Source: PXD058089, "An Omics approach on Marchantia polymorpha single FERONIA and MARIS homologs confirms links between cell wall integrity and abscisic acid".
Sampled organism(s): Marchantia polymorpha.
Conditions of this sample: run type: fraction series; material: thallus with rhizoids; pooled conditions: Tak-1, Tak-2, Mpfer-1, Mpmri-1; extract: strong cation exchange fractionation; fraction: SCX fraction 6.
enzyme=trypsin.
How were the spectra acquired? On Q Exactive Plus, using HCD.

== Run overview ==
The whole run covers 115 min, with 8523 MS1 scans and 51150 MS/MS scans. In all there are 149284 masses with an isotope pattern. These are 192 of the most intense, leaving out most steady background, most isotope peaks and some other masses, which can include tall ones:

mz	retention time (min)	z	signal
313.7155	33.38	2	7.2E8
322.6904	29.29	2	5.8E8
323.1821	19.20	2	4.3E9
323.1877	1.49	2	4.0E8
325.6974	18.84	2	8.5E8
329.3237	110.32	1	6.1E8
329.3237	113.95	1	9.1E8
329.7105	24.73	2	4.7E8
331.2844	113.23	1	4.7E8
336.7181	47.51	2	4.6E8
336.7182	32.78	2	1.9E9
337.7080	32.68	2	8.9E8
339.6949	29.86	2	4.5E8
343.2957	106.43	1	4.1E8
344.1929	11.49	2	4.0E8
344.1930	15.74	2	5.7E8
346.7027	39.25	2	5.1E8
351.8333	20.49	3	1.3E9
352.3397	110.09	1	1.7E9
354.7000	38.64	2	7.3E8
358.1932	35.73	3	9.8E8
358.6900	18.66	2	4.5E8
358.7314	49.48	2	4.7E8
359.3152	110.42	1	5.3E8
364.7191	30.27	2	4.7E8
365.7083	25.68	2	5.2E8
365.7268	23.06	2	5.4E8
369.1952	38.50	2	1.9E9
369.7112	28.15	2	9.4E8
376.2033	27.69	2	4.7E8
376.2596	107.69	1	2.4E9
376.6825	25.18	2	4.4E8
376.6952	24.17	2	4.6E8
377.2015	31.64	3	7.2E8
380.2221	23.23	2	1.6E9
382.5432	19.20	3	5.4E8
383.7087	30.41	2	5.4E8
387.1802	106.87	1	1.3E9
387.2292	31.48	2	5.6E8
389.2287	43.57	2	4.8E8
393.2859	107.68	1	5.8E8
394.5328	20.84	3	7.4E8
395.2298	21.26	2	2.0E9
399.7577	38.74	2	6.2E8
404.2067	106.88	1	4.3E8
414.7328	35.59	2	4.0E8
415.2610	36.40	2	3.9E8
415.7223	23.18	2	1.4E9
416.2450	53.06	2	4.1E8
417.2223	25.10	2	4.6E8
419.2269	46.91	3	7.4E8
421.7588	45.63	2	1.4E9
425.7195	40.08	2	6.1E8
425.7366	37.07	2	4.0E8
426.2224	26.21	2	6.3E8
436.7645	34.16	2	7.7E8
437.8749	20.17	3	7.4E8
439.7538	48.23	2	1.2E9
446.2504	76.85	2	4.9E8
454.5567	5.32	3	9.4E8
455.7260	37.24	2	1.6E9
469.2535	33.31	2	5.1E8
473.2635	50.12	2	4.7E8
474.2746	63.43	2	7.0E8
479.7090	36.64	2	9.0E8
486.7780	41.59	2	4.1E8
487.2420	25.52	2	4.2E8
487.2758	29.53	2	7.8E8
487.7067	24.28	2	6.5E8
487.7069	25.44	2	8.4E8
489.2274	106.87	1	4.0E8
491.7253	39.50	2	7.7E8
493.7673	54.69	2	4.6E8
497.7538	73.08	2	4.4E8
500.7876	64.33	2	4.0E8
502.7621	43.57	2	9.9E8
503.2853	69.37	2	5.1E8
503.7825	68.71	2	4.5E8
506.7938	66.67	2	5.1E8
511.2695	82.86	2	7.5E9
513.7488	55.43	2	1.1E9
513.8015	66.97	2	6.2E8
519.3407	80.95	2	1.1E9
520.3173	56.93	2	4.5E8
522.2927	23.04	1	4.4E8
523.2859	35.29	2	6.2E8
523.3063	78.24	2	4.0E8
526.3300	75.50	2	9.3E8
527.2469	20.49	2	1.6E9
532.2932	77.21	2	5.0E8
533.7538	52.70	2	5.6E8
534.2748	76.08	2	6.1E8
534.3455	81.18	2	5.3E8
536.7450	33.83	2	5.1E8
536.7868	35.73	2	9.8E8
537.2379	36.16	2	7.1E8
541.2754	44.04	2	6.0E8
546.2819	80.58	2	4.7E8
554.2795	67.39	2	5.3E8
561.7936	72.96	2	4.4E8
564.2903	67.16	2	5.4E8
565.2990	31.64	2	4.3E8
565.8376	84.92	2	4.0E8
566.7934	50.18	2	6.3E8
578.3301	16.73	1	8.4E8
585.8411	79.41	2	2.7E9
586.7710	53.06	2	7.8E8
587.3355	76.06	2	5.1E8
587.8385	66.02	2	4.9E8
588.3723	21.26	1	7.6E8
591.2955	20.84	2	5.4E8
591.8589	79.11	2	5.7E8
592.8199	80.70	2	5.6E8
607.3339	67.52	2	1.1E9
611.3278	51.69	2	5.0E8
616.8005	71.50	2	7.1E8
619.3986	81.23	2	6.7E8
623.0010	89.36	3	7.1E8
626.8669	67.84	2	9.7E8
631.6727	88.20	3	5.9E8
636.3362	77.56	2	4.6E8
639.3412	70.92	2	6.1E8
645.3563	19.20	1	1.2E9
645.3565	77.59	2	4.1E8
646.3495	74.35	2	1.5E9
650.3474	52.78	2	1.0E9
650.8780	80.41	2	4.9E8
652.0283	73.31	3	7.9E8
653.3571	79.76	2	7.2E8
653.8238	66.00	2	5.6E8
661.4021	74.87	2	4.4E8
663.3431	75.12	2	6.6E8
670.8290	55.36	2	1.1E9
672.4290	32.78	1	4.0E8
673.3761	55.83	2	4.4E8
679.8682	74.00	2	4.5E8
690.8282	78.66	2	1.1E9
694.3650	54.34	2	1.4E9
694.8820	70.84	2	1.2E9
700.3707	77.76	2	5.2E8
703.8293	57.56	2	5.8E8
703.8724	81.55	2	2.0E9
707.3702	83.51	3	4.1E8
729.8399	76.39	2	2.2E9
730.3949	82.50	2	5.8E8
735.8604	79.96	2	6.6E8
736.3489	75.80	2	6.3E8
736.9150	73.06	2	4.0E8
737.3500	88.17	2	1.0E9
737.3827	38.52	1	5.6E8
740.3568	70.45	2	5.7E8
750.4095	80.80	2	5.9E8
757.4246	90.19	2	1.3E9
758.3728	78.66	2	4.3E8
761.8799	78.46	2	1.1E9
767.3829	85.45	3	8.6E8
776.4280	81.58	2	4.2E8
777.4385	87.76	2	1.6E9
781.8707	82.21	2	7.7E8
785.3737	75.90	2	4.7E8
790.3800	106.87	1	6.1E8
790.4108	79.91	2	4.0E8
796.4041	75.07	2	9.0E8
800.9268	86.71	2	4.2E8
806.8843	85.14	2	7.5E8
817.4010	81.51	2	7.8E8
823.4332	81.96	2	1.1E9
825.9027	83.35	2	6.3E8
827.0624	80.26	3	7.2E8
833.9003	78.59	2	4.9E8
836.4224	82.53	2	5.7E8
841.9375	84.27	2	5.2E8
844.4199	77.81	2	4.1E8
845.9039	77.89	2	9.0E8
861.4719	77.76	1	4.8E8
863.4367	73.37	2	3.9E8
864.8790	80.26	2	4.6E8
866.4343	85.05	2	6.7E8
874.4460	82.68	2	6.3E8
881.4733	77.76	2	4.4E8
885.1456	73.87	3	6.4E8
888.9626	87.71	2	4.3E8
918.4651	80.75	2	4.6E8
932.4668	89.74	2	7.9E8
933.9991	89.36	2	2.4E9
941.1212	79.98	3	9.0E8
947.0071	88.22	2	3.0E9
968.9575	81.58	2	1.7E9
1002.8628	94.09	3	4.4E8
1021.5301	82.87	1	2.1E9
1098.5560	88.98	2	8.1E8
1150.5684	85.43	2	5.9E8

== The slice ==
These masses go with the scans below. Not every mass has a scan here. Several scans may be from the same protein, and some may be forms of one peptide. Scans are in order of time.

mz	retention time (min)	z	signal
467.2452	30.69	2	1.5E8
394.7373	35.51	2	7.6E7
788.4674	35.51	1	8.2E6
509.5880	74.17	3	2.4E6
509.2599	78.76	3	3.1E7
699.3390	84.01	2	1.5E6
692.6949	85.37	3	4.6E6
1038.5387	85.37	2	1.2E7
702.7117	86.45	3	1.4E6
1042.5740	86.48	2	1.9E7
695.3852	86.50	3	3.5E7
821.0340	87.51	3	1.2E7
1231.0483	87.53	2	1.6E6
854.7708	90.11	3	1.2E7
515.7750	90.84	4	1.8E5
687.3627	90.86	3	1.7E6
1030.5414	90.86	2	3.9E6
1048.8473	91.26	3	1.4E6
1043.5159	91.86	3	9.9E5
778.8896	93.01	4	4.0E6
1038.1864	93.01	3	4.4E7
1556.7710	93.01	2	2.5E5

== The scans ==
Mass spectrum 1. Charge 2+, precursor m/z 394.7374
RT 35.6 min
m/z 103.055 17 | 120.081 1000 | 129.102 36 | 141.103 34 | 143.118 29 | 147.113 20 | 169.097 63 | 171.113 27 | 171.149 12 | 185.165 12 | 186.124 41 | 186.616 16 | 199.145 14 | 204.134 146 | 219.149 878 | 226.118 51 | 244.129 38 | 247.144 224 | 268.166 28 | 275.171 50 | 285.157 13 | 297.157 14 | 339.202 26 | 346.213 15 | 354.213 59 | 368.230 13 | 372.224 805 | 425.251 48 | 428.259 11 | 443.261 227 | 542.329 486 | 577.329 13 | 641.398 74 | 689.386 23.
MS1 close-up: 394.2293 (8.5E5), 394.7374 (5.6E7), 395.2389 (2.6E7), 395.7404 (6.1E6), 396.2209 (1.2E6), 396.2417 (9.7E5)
First choice: FVVAPAGK (99%)
Marked peaks:
imm. F: 120.08
a2: 219.15
y4: 372.22
y6: 542.33
y5: 443.26
b2: 247.14
y2: 204.13
y7: 641.40
int(AP): 169.10
y4-H2O: 354.21
int(PAG): 226.12
y3: 275.17
y2-H2O: 186.12
y1-H2O: 129.10
int(AP-CO): 141.10
int(VA-CO): 143.12
int(VAP): 268.17
int(VA): 171.11
int(VAPA): 339.20
y1: 147.11
y4²⁺: 186.62
b3: 346.21
int(VV): 199.15
int(APAG): 297.16
int(VV-CO): 171.15

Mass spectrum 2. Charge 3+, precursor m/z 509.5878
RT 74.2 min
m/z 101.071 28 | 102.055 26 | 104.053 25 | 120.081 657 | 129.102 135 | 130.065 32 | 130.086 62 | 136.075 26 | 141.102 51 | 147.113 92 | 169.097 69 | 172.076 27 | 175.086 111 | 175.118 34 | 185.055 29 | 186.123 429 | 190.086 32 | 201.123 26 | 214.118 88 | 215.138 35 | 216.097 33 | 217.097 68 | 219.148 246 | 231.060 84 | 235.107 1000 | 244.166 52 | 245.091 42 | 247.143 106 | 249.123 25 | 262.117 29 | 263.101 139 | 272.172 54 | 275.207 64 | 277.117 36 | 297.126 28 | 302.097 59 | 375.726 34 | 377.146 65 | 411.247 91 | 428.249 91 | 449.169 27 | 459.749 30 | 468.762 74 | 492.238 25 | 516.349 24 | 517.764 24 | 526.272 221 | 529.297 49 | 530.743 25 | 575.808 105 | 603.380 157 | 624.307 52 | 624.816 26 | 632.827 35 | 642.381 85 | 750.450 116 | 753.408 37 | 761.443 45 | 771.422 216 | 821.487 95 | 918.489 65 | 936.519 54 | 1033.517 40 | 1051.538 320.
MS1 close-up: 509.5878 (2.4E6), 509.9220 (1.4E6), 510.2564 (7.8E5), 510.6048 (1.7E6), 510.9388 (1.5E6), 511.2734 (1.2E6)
First choice: DFNVN[Deamidated]DAFSQLKK (99%)
Marked peaks:
a2: 235.11
imm. F: 120.08
int(NV-CO): 186.12
y9: 1051.54
y9²⁺: 526.27
y5: 603.38
b2: 263.10
y1-H2O: 129.10
y6: 750.45
y10²⁺: 575.81
y7: 821.49
y1: 147.11
y7²⁺: 411.25
int(NV): 214.12
int(N[Deamidated]D): 231.06
y8²⁺: 468.76
b3: 377.15
y2: 275.21
y1-NH3: 130.09
int(N[Deamidated]DA): 302.10
y8: 936.52
b2-H2O: 245.09
y11²⁺: 632.83
y6²⁺: 375.73
int(SQ): 216.10
int(FN): 262.12
imm. Q: 101.07
int(N[Deamidated]DAF): 449.17
y4: 516.35
y9-NH3²⁺: 517.76

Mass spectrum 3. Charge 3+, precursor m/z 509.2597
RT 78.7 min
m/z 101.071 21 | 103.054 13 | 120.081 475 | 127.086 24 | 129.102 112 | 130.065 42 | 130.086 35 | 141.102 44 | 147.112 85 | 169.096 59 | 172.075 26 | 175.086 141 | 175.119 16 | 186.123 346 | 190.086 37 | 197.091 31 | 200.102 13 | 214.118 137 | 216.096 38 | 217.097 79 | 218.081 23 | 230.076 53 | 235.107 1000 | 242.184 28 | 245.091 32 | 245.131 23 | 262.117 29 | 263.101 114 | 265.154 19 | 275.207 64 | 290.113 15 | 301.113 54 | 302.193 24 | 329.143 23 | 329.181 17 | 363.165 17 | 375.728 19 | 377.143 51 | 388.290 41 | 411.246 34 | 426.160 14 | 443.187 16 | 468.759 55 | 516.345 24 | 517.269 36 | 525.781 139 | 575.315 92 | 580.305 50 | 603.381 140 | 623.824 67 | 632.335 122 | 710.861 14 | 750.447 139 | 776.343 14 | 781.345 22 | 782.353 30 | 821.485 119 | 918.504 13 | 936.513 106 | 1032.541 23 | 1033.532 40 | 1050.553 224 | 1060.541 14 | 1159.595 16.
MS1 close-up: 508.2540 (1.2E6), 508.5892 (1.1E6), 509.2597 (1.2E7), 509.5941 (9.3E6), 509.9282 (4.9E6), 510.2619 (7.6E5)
Relative to scan 2, this peptide measures about 0.98 Da lighter. Shared peaks include that scan's y4, y5, y6, y6²⁺, y7, y7²⁺, y8 and y8²⁺. Moved by the same mass, divided by the ion's charge: that scan's y9 to 1050.55, y9²⁺ to 525.78, y10²⁺ to 575.32, y11²⁺ to 632.34.
First choice: DFNVNDAFSQLKK (99%)
Marked peaks:
a2: 235.11
imm. F: 120.08
int(NV-CO): 186.12
y9: 1050.55
y5: 603.38
y6: 750.45
y9²⁺: 525.78
int(NV): 214.12
y11²⁺: 632.34
y7: 821.49
b2: 263.10
y1-H2O: 129.10
y8: 936.51
y10²⁺: 575.32
y1: 147.11
y11-NH3²⁺: 623.82
y2: 275.21
y8²⁺: 468.76
int(NDA): 301.11
int(ND): 230.08
b3: 377.14
y3: 388.29
y9-NH3: 1033.53
int(SQ): 216.10
y9-NH3²⁺: 517.27
y1-NH3: 130.09
y7²⁺: 411.25
b2-H2O: 245.09
int(FN): 262.12
int(LK): 242.18
y4: 516.35
y5²⁺: 302.19
y9-H2O: 1032.54
int(VND): 329.14
imm. Q: 101.07
y6²⁺: 375.73
int(FSQ): 363.17
int(SQL): 329.18
int(NVND): 443.19
y8-H2O: 918.50

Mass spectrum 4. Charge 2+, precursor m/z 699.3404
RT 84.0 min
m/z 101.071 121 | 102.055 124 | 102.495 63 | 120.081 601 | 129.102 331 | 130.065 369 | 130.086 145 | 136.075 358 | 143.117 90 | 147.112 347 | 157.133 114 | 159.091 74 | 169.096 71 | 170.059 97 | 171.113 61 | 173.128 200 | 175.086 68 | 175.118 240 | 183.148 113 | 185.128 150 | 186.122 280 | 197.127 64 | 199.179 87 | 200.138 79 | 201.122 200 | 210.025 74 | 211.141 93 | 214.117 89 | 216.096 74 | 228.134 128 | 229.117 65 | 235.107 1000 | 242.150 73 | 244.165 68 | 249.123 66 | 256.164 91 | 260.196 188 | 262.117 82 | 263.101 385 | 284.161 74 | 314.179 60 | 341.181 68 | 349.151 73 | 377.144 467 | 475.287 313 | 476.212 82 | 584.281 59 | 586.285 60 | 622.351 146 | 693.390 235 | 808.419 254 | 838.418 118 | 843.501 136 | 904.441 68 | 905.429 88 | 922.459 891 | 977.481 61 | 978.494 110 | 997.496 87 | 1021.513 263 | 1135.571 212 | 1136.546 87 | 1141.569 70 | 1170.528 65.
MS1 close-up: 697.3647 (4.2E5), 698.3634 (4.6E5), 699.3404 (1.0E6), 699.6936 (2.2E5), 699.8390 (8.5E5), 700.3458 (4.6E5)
Against scan 3, the neutral mass is about 128.09 Da lighter. Shared peaks include scan 3's b2, b3 and y1. Shifted by that mass: that scan's y3 to 260.20 (y2 here), y5 to 475.29 (y4 here), y6 to 622.35 (y5 here), y7 to 693.39 (y6 here), y8 to 808.42 (y7 here).
First choice: DFNVNDAFSQLK (99%)
Marked peaks:
a2: 235.11
y8: 922.46
imm. F: 120.08
b3: 377.14
b2: 263.10
y1: 147.11
y1-H2O: 129.10
y4: 475.29
int(NV-CO): 186.12
y7: 808.42
y6: 693.39
y10: 1135.57
y2: 260.20
y5: 622.35
y1-NH3: 130.09
imm. Q: 101.07
int(NV): 214.12
y8-NH3: 905.43
b4: 476.21
int(FN): 262.12
int(SQ): 216.10
a3: 349.15
int(QL): 242.15
y8-H2O: 904.44

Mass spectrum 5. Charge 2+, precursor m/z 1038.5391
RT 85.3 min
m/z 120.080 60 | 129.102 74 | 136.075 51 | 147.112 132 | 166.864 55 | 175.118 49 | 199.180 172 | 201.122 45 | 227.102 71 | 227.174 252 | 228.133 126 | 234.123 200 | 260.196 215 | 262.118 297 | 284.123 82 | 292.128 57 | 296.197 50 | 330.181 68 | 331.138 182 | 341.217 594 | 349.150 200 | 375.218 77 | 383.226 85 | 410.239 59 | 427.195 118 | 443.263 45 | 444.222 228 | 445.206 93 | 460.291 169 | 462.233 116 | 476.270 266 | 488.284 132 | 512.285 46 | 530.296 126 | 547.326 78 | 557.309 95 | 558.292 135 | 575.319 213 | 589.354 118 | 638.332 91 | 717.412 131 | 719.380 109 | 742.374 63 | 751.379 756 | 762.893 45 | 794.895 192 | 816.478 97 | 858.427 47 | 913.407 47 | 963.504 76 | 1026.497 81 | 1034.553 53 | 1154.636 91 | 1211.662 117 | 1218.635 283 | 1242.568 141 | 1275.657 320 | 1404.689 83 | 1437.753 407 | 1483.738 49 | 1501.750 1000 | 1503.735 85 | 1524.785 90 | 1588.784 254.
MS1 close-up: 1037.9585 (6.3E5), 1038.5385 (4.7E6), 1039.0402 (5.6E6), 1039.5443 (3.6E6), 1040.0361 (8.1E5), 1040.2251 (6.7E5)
First choice: LLNFSPEGPSAM[Oxidation]VQITDLK (99%)
Marked peaks:
y14: 1501.75
y14²⁺: 751.38
b3: 341.22
y14-CH4SO: 1437.75
y12: 1275.66
int(NF): 262.12
y11: 1218.64
y4: 476.27
y15: 1588.78
b2: 227.17
y2: 260.20
b5: 575.32
int(NF-CO): 234.12
int(NFS): 349.15
y15²⁺: 794.90
int(NFS-H2O): 331.14
a2: 199.18
a4: 460.29
b12-H2O: 1242.57
b5-NH3: 558.29
b4: 488.28
y1: 147.11
y6: 717.41
int(LN): 228.13
y5: 589.35
y12-CH4SO: 1211.66
int(LNFS): 462.23
y14-CH4SO²⁺: 719.38
y7: 816.48
b5-H2O: 557.31
y11-CH4SO: 1154.64
y12²⁺: 638.33
y15-CH4SO: 1524.79
y13: 1404.69
int(PEG): 284.12
y3: 375.22
y1-H2O: 129.10
int(PE): 227.10
y14-H2O²⁺: 742.37
imm. F: 120.08
y9: 1034.55
y14-H2O: 1483.74
b8: 858.43
y15-CH4SO²⁺: 762.89

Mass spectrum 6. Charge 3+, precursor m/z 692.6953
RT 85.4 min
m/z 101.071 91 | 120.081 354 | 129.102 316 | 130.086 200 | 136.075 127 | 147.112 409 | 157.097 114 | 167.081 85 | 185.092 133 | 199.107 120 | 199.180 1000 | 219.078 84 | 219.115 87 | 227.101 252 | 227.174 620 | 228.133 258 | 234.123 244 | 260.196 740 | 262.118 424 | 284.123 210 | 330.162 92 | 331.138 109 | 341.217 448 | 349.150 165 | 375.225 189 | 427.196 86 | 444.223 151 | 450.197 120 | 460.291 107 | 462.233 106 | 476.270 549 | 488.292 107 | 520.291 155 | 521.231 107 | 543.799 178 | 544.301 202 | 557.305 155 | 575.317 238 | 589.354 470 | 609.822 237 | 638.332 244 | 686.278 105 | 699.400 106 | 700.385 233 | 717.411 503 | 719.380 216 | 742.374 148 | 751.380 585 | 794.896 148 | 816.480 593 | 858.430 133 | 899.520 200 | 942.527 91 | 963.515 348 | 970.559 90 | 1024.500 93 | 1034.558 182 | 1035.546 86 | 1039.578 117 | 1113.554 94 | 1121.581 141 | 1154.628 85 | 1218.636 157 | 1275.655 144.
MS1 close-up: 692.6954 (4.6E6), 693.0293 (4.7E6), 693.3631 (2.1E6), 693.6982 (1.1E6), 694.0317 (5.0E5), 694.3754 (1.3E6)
Same neutral mass as scan 5, in a different charge state and at about the same time. The peaks in common include scan 5's y6, y7, y9, y11, y12, y12²⁺, y14²⁺ and y15²⁺.
First choice: LLNFSPEGPSAM[Oxidation]VQITDLK (99%)
Marked peaks:
a2: 199.18
y2: 260.20
b2: 227.17
y7: 816.48
y14²⁺: 751.38
y4: 476.27
y6: 717.41
y5: 589.35
b3: 341.22
int(NF): 262.12
y1: 147.11
imm. F: 120.08
y8: 963.52
y1-H2O: 129.10
int(LN): 228.13
int(PE): 227.10
int(NF-CO): 234.12
y12²⁺: 638.33
b5: 575.32
y11²⁺: 609.82
y6-NH3: 700.39
y14-CH4SO²⁺: 719.38
int(PEG): 284.12
y8-CH4SO: 899.52
y1-NH3: 130.09
y3: 375.23
y9: 1034.56
int(NFS): 349.15
y11: 1218.64
b5-H2O: 557.31
y15²⁺: 794.90
y14-H2O²⁺: 742.37
y12: 1275.66
y10: 1121.58
b8: 858.43
int(SP): 185.09
int(PE-CO): 199.11
int(SP-CO): 157.10
int(NFS-H2O): 331.14
y6-H2O: 699.40
int(LNFS): 462.23
b11: 1113.55
b10-H2O: 1024.50
imm. Q: 101.07
y9-CH4SO: 970.56
int(SP-H2O): 167.08
int(AM[Oxidation]): 219.08

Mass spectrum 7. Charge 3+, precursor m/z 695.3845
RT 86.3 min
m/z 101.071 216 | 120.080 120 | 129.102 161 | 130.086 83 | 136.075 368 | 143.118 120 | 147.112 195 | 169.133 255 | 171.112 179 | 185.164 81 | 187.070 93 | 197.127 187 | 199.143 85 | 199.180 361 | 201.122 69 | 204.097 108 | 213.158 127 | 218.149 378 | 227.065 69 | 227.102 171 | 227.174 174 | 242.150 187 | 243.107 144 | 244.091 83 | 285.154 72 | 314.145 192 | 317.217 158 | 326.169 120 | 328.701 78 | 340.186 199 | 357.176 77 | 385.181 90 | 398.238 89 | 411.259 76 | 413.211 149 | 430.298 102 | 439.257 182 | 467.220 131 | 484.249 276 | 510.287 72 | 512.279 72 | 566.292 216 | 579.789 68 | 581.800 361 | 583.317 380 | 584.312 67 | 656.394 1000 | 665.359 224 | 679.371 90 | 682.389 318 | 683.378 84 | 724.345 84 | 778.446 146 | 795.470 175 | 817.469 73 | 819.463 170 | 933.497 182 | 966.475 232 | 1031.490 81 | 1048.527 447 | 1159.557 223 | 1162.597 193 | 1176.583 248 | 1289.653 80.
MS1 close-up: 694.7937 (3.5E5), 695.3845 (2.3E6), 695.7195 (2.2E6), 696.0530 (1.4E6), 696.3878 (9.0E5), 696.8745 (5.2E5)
First choice: VANQAVVLLQDNYPELVAK (99%)
Marked peaks:
y6: 656.39
y9: 1048.53
b6: 583.32
y2: 218.15
imm. Y: 136.08
int(LL-CO): 199.18
b7: 682.39
b5: 484.25
y10: 1176.58
b7-NH3: 665.36
y10-NH3: 1159.56
imm. Q: 101.07
b6-NH3: 566.29
int(PEL): 340.19
y1: 147.11
int(ANQ): 314.15
int(LQ): 242.15
y8: 933.50
b2: 171.11
b8: 795.47
int(LL): 227.17
int(PE): 227.10
y7: 819.46
y1-H2O: 129.10
y3: 317.22
b4: 413.21
b8-NH3: 778.45
int(NQ): 243.11
b5-NH3: 467.22
int(VL): 213.16
a2: 143.12
y4: 430.30
int(ANQA): 385.18
int(QAVV): 398.24
int(VV): 199.14
int(QD): 244.09
y1-NH3: 130.09
y9-NH3: 1031.49
int(VL-CO): 185.16
y6²⁺: 328.70
int(LQD): 357.18
b3: 285.15
int(PELVA): 510.29
y2-NH3: 201.12
y10-H2O²⁺: 579.79

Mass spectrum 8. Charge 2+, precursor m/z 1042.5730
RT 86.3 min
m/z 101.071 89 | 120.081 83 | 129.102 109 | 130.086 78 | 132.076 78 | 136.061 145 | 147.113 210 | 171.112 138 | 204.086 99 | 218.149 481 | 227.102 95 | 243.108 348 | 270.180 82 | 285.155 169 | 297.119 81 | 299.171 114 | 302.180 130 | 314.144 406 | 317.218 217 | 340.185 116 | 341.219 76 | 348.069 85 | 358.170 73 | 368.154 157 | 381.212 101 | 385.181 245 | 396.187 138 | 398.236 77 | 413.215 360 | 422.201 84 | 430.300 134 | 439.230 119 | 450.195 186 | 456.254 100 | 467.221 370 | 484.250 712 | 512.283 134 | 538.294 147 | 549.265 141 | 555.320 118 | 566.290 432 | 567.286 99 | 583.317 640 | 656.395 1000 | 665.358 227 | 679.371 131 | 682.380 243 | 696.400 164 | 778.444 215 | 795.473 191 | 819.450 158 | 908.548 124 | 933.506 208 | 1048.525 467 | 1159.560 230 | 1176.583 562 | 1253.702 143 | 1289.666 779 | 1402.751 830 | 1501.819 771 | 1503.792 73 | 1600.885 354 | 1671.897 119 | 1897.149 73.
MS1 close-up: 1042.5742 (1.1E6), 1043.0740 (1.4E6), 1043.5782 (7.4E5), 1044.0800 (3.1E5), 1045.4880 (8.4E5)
Same neutral mass as scan 7, in a different charge state and at about the same time. Shared peaks include that scan's y2, y3, y4, y6, y7, y8, y9 and y10.
First choice: VANQAVVLLQDNYPELVAK (99%)
Marked peaks:
y6: 656.40
y12: 1402.75
y11: 1289.67
y13: 1501.82
b5: 484.25
b6: 583.32
y10: 1176.58
y2: 218.15
y9: 1048.53
b6-NH3: 566.29
int(ANQ): 314.14
b5-NH3: 467.22
b4: 413.22
y14: 1600.89
int(NQ): 243.11
int(ANQA): 385.18
b7: 682.38
y10-NH3: 1159.56
b7-NH3: 665.36
y3: 317.22
b8-NH3: 778.44
y1: 147.11
y8: 933.51
b8: 795.47
b3: 285.16
y7: 819.45
b4-NH3: 396.19
b2: 171.11
y4: 430.30
b9: 908.55
a6: 555.32
int(PEL): 340.19
int(QAV): 299.17
y1-H2O: 129.10
a5: 456.25
int(PE): 227.10
imm. Q: 101.07
int(AVV): 270.18
y1-NH3: 130.09
int(QAVV): 398.24

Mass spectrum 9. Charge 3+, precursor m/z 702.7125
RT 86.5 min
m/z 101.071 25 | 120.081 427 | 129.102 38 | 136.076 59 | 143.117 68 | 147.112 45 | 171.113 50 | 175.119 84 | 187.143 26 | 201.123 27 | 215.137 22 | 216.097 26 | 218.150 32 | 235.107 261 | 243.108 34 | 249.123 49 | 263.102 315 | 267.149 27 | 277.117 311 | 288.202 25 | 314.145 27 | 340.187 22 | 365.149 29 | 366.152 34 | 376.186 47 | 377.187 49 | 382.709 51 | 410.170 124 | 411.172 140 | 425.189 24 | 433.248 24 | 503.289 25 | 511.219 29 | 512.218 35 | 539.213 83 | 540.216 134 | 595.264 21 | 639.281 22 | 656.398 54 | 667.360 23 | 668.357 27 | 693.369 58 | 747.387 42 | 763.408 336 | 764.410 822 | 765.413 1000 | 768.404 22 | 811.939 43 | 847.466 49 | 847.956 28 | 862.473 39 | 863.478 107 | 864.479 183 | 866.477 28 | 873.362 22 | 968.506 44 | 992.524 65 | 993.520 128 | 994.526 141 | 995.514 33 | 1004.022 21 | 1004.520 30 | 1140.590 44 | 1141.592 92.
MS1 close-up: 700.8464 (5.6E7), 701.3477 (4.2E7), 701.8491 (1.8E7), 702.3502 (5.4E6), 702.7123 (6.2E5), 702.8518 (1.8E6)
First choice: VANQAVVLLQDNYPELVAK, carrying a sodium ion in place of a proton (+21.982 Da) at an undetermined site (35%) / another sequence or form (65%)
Marked peaks:
a2: 143.12
imm. Y: 136.08
y6: 656.40
b2: 171.11
y15²⁺: 847.47
y1: 147.11
y17²⁺: 968.51
y14²⁺: 811.94
y1-H2O: 129.10
y18-NH3²⁺: 995.51
y2: 218.15
y18²⁺+i: 1004.52
y2-NH3: 201.12
b3-H2O: 267.15
imm. Q: 101.07
y18²⁺: 1004.02

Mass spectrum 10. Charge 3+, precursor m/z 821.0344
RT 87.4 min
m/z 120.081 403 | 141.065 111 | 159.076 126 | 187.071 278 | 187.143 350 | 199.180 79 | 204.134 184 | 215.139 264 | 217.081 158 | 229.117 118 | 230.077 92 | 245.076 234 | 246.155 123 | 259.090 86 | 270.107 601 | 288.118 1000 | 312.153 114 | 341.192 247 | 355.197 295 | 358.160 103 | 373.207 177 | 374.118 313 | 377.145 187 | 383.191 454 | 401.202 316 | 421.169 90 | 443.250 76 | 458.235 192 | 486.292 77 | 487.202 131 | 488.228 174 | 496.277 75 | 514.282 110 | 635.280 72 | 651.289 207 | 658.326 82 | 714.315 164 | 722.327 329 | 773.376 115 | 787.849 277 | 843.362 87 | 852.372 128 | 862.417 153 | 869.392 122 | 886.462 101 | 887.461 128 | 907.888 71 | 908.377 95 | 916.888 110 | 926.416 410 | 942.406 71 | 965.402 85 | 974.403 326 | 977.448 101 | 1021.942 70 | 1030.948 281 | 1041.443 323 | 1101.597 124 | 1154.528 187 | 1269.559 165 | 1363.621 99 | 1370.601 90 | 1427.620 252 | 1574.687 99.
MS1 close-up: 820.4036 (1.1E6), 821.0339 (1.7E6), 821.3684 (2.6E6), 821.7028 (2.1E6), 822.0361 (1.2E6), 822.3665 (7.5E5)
First choice: ADTLLDEEFGTDLDGFAYM[Oxidation]HGK (99%)
Marked peaks:
b3: 288.12
b3-H2O: 270.11
b4-H2O: 383.19
y8: 926.42
imm. F: 120.08
int(TL-CO): 187.14
y6: 722.33
y17²⁺: 974.40
y9: 1041.44
b4: 401.20
int(DEE): 374.12
y18²⁺: 1030.95
b2: 187.07
y14²⁺: 787.85
int(TL): 215.14
y13: 1427.62
y3: 341.19
int(DE): 245.08
y5: 651.29
y10: 1154.53
y2: 204.13
a4: 373.21
y4: 488.23
y11: 1269.56
y13²⁺: 714.32
int(DT): 217.08
y8-CH4SO: 862.42
int(LDEE): 487.20
y15²⁺: 852.37
a2: 159.08
y7: 869.39
int(LD): 229.12
y16²⁺: 916.89
b5: 514.28
int(LDE): 358.16
y9-CH4SO: 977.45
y14: 1574.69
y13-CH4SO: 1363.62
y16-NH3²⁺: 908.38
int(FGTD): 421.17
y12: 1370.60
y15-H2O²⁺: 843.36
int(EE): 259.09
y17-H2O²⁺: 965.40
y6-CH4SO: 658.33
a5: 486.29
int(DTLL): 443.25
b5-H2O: 496.28
y11²⁺: 635.28
y16-H2O²⁺: 907.89
y17-CH4SO²⁺: 942.41
y18-H2O²⁺: 1021.94
Further peaks fit a co-eluting peptide: NDFYTLLTVDPDAR, charge 2, m/z 820.40; its peaks: b2 230.08, y2 246.16, b3 377.15, y4 458.24, y7 773.38, y8 886.46

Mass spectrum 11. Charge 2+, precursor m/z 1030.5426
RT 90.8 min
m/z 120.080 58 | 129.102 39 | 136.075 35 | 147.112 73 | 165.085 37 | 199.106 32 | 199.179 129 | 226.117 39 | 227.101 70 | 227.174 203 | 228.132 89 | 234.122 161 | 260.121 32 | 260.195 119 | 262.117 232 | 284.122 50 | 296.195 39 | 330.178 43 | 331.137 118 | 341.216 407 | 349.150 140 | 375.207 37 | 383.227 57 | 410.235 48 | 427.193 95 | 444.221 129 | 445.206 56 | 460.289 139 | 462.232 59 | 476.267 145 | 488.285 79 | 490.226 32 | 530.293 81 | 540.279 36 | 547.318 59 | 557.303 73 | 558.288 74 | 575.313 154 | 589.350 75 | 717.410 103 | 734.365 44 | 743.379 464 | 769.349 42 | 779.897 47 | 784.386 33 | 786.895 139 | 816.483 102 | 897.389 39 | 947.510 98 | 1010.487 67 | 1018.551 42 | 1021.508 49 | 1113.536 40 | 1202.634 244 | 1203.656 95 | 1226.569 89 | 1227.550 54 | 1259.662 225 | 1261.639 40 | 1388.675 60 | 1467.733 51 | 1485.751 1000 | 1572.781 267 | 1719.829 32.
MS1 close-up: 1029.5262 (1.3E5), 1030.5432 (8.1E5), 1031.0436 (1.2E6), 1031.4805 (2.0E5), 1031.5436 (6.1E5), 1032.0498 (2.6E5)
Relative to scan 5, the neutral mass is about 15.99 Da lighter. Recurring here: that scan's b4, b5, y1, y2, y4, y5, y6 and y7. Shifted by that mass, divided by the ion's charge: that scan's y9 to 1018.55, y11 to 1202.63, y12 to 1259.66, y14 to 1485.75, y14²⁺ to 743.38.
First choice: LLNFSPEGPSAMVQITDLK (99%)
Marked peaks:
y14: 1485.75
y14²⁺: 743.38
b3: 341.22
y15: 1572.78
y11: 1202.63
int(NF): 262.12
y12: 1259.66
b2: 227.17
int(NF-CO): 234.12
b5: 575.31
y4: 476.27
int(NFS): 349.15
a4: 460.29
y15²⁺: 786.90
a2: 199.18
y2: 260.20
int(NFS-H2O): 331.14
y6: 717.41
y7: 816.48
y8: 947.51
b12-H2O: 1226.57
int(LN): 228.13
b4: 488.29
y5: 589.35
b5-NH3: 558.29
y1: 147.11
b5-H2O: 557.30
int(PE): 227.10
a5: 547.32
int(LNFS): 462.23
imm. F: 120.08
b12-NH3: 1227.55
y14-H2O: 1467.73
int(PEG): 284.12
y14-H2O²⁺: 734.37
y9: 1018.55
b11: 1113.54
y1-H2O: 129.10
b7-NH3: 784.39
y16: 1719.83
int(PE-CO): 199.11

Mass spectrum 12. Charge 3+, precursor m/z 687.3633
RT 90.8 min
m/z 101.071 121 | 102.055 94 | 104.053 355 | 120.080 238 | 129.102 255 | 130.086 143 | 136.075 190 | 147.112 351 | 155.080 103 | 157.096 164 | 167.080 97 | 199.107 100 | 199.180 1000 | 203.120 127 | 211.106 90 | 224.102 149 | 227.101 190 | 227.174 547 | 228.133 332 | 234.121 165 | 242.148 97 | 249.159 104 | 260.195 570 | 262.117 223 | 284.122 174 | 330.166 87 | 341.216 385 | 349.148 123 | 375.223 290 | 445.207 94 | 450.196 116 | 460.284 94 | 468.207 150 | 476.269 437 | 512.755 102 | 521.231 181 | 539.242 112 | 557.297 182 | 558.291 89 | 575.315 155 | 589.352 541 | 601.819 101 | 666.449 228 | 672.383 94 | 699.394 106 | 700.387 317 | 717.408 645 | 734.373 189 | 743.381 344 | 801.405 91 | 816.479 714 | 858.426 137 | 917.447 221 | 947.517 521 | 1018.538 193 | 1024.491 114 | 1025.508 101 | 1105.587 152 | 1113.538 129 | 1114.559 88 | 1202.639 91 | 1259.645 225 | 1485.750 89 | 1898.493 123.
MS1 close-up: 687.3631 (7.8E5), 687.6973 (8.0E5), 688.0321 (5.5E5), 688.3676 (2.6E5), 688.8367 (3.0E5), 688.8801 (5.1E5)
The same neutral mass as scan 11, at another charge and at about the same time. Shared peaks include that scan's y5, y6, y7, y8, y11, y12, y14 and y14²⁺.
First choice: LLNFSPEGPSAMVQITDLK (99%)
Marked peaks:
a2: 199.18
y7: 816.48
y6: 717.41
y2: 260.20
b2: 227.17
y5: 589.35
y8: 947.52
y4: 476.27
b3: 341.22
imm. M: 104.05
y1: 147.11
y14²⁺: 743.38
int(LN): 228.13
y6-NH3: 700.39
y3: 375.22
y1-H2O: 129.10
imm. F: 120.08
y12: 1259.65
int(NF): 262.12
y17²⁺: 917.45
int(PE): 227.10
y14-H2O²⁺: 734.37
b5-H2O: 557.30
int(PEG): 284.12
int(NF-CO): 234.12
b5: 575.32
y10: 1105.59
int(PEGPS): 468.21
y1-NH3: 130.09
b8: 858.43
b11: 1113.54
int(NFS): 349.15
imm. Q: 101.07
int(PEGPSA): 539.24
y6-H2O: 699.39
int(GP): 155.08
y11²⁺: 601.82
int(PE-CO): 199.11
int(QI): 242.15
imm. E: 102.06
y11: 1202.64
b7: 801.41
y14: 1485.75
b5-NH3: 558.29
int(ITD): 330.17

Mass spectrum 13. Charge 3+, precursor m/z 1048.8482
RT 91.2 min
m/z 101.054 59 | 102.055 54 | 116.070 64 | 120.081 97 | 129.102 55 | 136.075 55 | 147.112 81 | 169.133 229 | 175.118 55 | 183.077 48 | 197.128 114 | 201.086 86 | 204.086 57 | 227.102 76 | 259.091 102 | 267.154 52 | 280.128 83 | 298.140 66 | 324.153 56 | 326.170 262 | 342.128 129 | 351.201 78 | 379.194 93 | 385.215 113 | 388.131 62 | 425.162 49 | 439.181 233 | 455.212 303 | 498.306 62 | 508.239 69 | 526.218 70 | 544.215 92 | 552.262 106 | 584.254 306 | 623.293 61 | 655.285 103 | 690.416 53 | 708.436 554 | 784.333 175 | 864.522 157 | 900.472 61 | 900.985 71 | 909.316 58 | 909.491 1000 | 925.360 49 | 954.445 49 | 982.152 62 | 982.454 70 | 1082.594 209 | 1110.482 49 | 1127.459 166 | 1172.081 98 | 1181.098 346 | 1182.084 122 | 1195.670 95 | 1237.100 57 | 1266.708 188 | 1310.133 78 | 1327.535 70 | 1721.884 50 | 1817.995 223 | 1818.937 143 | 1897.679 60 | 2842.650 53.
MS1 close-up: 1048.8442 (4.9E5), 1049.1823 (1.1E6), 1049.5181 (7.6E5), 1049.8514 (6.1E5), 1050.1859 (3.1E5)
First choice: EAPVEEEPEDTTPPEDIALW[Dioxidation]GVPLLHTK (90%)
Marked peaks:
y16²⁺: 909.49
y6: 708.44
y21²⁺: 1181.10
int(PVEEE): 584.25
int(PVEE): 455.21
int(PVE): 326.17
int(PPED): 439.18
int(PV-CO): 169.13
y16: 1818.00
y9: 1082.59
y11: 1266.71
b7: 784.33
y8: 864.52
int(PED): 342.13
int(PV): 197.13
y3: 385.22
int(PPEDI): 552.26
b6: 655.29
int(EE): 259.09
y21-H2O²⁺: 1172.08
y10: 1195.67
b4-H2O: 379.19
b2: 201.09
b3-H2O: 280.13
y1: 147.11
y23²⁺: 1310.13
int(EP): 227.10
y16-NH3²⁺: 900.99
b12: 1327.54
b5-H2O: 508.24
b3: 298.14
y2-NH3²⁺: 116.07
y4: 498.31
int(EEE): 388.13
y26³⁺: 982.15
y16-H2O²⁺: 900.47
y22-NH3²⁺: 1237.10
int(PPE): 324.15
y1-H2O: 129.10
a1: 102.06
y12²⁺: 690.42
b2-H2O: 183.08

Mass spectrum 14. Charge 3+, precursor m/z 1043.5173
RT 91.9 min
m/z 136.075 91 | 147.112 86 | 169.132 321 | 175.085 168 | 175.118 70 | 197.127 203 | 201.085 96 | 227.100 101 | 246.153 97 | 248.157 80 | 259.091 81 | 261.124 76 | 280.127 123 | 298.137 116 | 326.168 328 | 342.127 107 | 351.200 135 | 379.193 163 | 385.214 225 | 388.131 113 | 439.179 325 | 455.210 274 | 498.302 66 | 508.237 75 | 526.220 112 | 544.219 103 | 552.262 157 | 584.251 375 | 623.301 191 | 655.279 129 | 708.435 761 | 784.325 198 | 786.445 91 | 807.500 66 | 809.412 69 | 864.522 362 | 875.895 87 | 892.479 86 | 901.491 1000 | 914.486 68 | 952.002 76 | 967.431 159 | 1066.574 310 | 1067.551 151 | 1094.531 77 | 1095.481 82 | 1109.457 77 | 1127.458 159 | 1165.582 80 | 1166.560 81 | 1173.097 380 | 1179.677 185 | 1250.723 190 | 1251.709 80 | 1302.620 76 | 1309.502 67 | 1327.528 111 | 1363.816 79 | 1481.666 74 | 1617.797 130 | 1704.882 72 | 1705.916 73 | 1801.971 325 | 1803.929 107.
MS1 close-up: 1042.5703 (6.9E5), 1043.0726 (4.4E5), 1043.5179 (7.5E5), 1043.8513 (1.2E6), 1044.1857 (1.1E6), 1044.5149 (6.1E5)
Relative to scan 13, this peptide measures about 15.99 Da lighter. Shared peaks include scan 13's b6, b7, b12, y1, y3, y4, y6 and y8. Shifted by that mass, divided by the ion's charge: scan 13's y10 to 1179.68, y11 to 1250.72, y16 to 1801.97, y16²⁺ to 901.49, y21²⁺ to 1173.10.
First choice: EAPVEEEPEDTTPPEDIALW[Oxidation]GVPLLHTK (75%) / another sequence or form (25%)
Marked peaks:
y16²⁺: 901.49
y6: 708.44
y21²⁺: 1173.10
int(PVEEE): 584.25
y8: 864.52
int(PVE): 326.17
y16: 1801.97
int(PPED): 439.18
int(PV-CO): 169.13
y9: 1066.57
int(PVEE): 455.21
y3: 385.21
int(PV): 197.13
b7: 784.33
int(PPEDIA): 623.30
y11: 1250.72
y10: 1179.68
b4-H2O: 379.19
int(PPEDI): 552.26
b6: 655.28
b3-H2O: 280.13
b3: 298.14
int(EEE): 388.13
b12: 1327.53
int(PED): 342.13
int(PEDTT): 544.22
int(EP): 227.10
b2: 201.09
y1: 147.11
y16-H2O²⁺: 892.48
int(EE): 259.09
y2: 248.16
y12: 1363.82
y17²⁺: 952.00
b5-H2O: 508.24
y4: 498.30
y7: 807.50

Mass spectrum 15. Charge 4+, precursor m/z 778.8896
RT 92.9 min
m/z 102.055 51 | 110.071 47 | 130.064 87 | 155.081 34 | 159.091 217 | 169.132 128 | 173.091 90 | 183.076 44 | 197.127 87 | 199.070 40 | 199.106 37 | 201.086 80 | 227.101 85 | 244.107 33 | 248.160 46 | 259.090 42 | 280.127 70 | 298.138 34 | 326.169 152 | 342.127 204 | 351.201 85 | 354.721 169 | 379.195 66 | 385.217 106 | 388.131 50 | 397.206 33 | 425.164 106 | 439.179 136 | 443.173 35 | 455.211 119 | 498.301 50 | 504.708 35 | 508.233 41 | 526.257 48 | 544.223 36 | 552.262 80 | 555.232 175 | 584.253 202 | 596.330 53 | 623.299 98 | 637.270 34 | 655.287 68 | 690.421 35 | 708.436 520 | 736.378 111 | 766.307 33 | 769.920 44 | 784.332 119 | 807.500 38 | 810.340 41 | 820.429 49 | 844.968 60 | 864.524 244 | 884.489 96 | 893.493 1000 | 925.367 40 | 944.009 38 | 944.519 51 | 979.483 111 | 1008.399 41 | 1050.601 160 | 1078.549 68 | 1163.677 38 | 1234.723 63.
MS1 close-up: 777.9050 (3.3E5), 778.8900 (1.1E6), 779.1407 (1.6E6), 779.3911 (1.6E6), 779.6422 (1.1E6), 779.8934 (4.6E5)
Against scan 13, the neutral mass is about 31.99 Da lighter. The peaks in common include that scan's b2, b3, b6, b7, y3, y4, y6 and y8. Shifted by that mass, divided by the ion's charge: scan 13's y9 to 1050.60, y10 to 1163.68, y11 to 1234.72, y16²⁺ to 893.49.
First choice: EAPVEEEPEDTTPPEDIALWGVPLLHTK (99%)
Marked peaks:
y16²⁺: 893.49
y6: 708.44
y8: 864.52
imm. W: 159.09
int(PED): 342.13
int(PVEEE): 584.25
y6²⁺: 354.72
y9: 1050.60
int(PVE): 326.17
int(PPED): 439.18
int(PV-CO): 169.13
int(PVEE): 455.21
b7: 784.33
y3: 385.22
int(PPEDIA): 623.30
y16-H2O²⁺: 884.49
a2: 173.09
int(PV): 197.13
int(EP): 227.10
b2: 201.09
int(PPEDI): 552.26
b3-H2O: 280.13
b6: 655.29
b4-H2O: 379.20
y11: 1234.72
y15²⁺: 844.97
a1: 102.06
int(EEE): 388.13
y4: 498.30
imm. H: 110.07
y2: 248.16
b2-H2O: 183.08
int(EE): 259.09
b5-H2O: 508.23
y17²⁺: 944.01
y7: 807.50
y10: 1163.68
int(TP): 199.11
int(PEDTT): 544.22
int(PEDT): 443.17
y6-H2O: 690.42
b3: 298.14
int(WG): 244.11
b4: 397.21

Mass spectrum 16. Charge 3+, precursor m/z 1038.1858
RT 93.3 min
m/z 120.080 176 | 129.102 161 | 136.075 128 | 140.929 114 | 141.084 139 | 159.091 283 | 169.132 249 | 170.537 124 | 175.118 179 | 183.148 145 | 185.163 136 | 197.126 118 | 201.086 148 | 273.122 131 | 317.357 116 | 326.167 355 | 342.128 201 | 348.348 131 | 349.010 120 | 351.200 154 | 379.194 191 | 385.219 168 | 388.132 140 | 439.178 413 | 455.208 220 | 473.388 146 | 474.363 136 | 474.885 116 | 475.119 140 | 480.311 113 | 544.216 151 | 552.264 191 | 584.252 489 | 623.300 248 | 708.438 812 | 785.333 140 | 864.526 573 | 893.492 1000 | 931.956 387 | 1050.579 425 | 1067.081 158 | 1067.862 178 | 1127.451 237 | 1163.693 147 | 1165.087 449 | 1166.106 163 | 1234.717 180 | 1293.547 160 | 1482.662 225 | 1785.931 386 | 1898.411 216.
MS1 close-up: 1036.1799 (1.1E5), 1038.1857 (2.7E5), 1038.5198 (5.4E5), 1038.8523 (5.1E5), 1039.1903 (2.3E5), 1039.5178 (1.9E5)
The same neutral mass as scan 15, in a different charge state and at about the same time. Shared peaks include that scan's b2, y3, y6, y8, y10, y11 and y16²⁺.
First choice: EAPVEEEPEDTTPPEDIALWGVPLLHTK (90%)
Marked peaks:
y16²⁺: 893.49
y6: 708.44
y8: 864.53
int(PVEEE): 584.25
y21²⁺: 1165.09
int(PPED): 439.18
int(PVE): 326.17
imm. W: 159.09
int(PPEDIA): 623.30
int(PVEE): 455.21
int(PED): 342.13
b4-H2O: 379.19
int(PPEDI): 552.26
y11: 1234.72
y3: 385.22
y1-H2O: 129.10
b2: 201.09
y10: 1163.69
int(EEE): 388.13

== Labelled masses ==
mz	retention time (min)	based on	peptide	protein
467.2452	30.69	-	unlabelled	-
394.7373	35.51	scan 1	FVVAPAGK	CRAL-TRIO domain-containing protein (A0A176WI20)
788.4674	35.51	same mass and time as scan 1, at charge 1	FVVAPAGK	CRAL-TRIO domain-containing protein (A0A176WI20)
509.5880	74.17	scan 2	DFNVN[Deamidated]DAFSQLKK	CRAL-TRIO domain-containing protein (A0A176WI20)
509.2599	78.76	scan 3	DFNVNDAFSQLKK	CRAL-TRIO domain-containing protein (A0A176WI20)
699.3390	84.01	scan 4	DFNVNDAFSQLK	CRAL-TRIO domain-containing protein (A0A176WI20)
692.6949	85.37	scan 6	LLNFSPEGPSAM[Oxidation]VQITDLK	CRAL-TRIO domain-containing protein (A0A176WI20)
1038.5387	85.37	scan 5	LLNFSPEGPSAM[Oxidation]VQITDLK	CRAL-TRIO domain-containing protein (A0A176WI20)
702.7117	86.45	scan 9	VANQAVVLLQDNYPELVAK + a sodium ion in place of a proton (+21.982 Da) (site open) (only a guess)	CRAL-TRIO domain-containing protein (A0A176WI20), if the peptide is right
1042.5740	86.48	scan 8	VANQAVVLLQDNYPELVAK	CRAL-TRIO domain-containing protein (A0A176WI20)
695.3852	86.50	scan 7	VANQAVVLLQDNYPELVAK	CRAL-TRIO domain-containing protein (A0A176WI20)
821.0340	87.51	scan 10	ADTLLDEEFGTDLDGFAYM[Oxidation]HGK	CRAL-TRIO domain-containing protein (A0A176WI20)
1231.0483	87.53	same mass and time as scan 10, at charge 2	ADTLLDEEFGTDLDGFAYM[Oxidation]HGK	CRAL-TRIO domain-containing protein (A0A176WI20)
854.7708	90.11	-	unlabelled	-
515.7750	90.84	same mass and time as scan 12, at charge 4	LLNFSPEGPSAMVQITDLK	CRAL-TRIO domain-containing protein (A0A176WI20)
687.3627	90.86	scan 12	LLNFSPEGPSAMVQITDLK	CRAL-TRIO domain-containing protein (A0A176WI20)
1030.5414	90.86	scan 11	LLNFSPEGPSAMVQITDLK	CRAL-TRIO domain-containing protein (A0A176WI20)
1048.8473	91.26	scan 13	EAPVEEEPEDTTPPEDIALW[Dioxidation]GVPLLHTK	CRAL-TRIO domain-containing protein (A0A176WI20)
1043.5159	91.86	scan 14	EAPVEEEPEDTTPPEDIALW[Oxidation]GVPLLHTK (uncertain)	CRAL-TRIO domain-containing protein (A0A176WI20), if the peptide is right
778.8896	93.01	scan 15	EAPVEEEPEDTTPPEDIALWGVPLLHTK	CRAL-TRIO domain-containing protein (A0A176WI20)
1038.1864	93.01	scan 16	EAPVEEEPEDTTPPEDIALWGVPLLHTK	CRAL-TRIO domain-containing protein (A0A176WI20)
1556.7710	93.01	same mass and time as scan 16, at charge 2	EAPVEEEPEDTTPPEDIALWGVPLLHTK	CRAL-TRIO domain-containing protein (A0A176WI20)

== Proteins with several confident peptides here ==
- Scans 1, 2, 3, 4, 5, 6, 7, 8, 10, 11, 12, 13, 15 and 16: 7 peptides of CRAL-TRIO domain-containing protein (AXG93_1838s1060, A0A176WI20). These scans cover residues 300-327, 344-356, 366-387, 434-452, 465-483 and 512-519 of its 666 residues. Scans 9 and 14 may belong here too.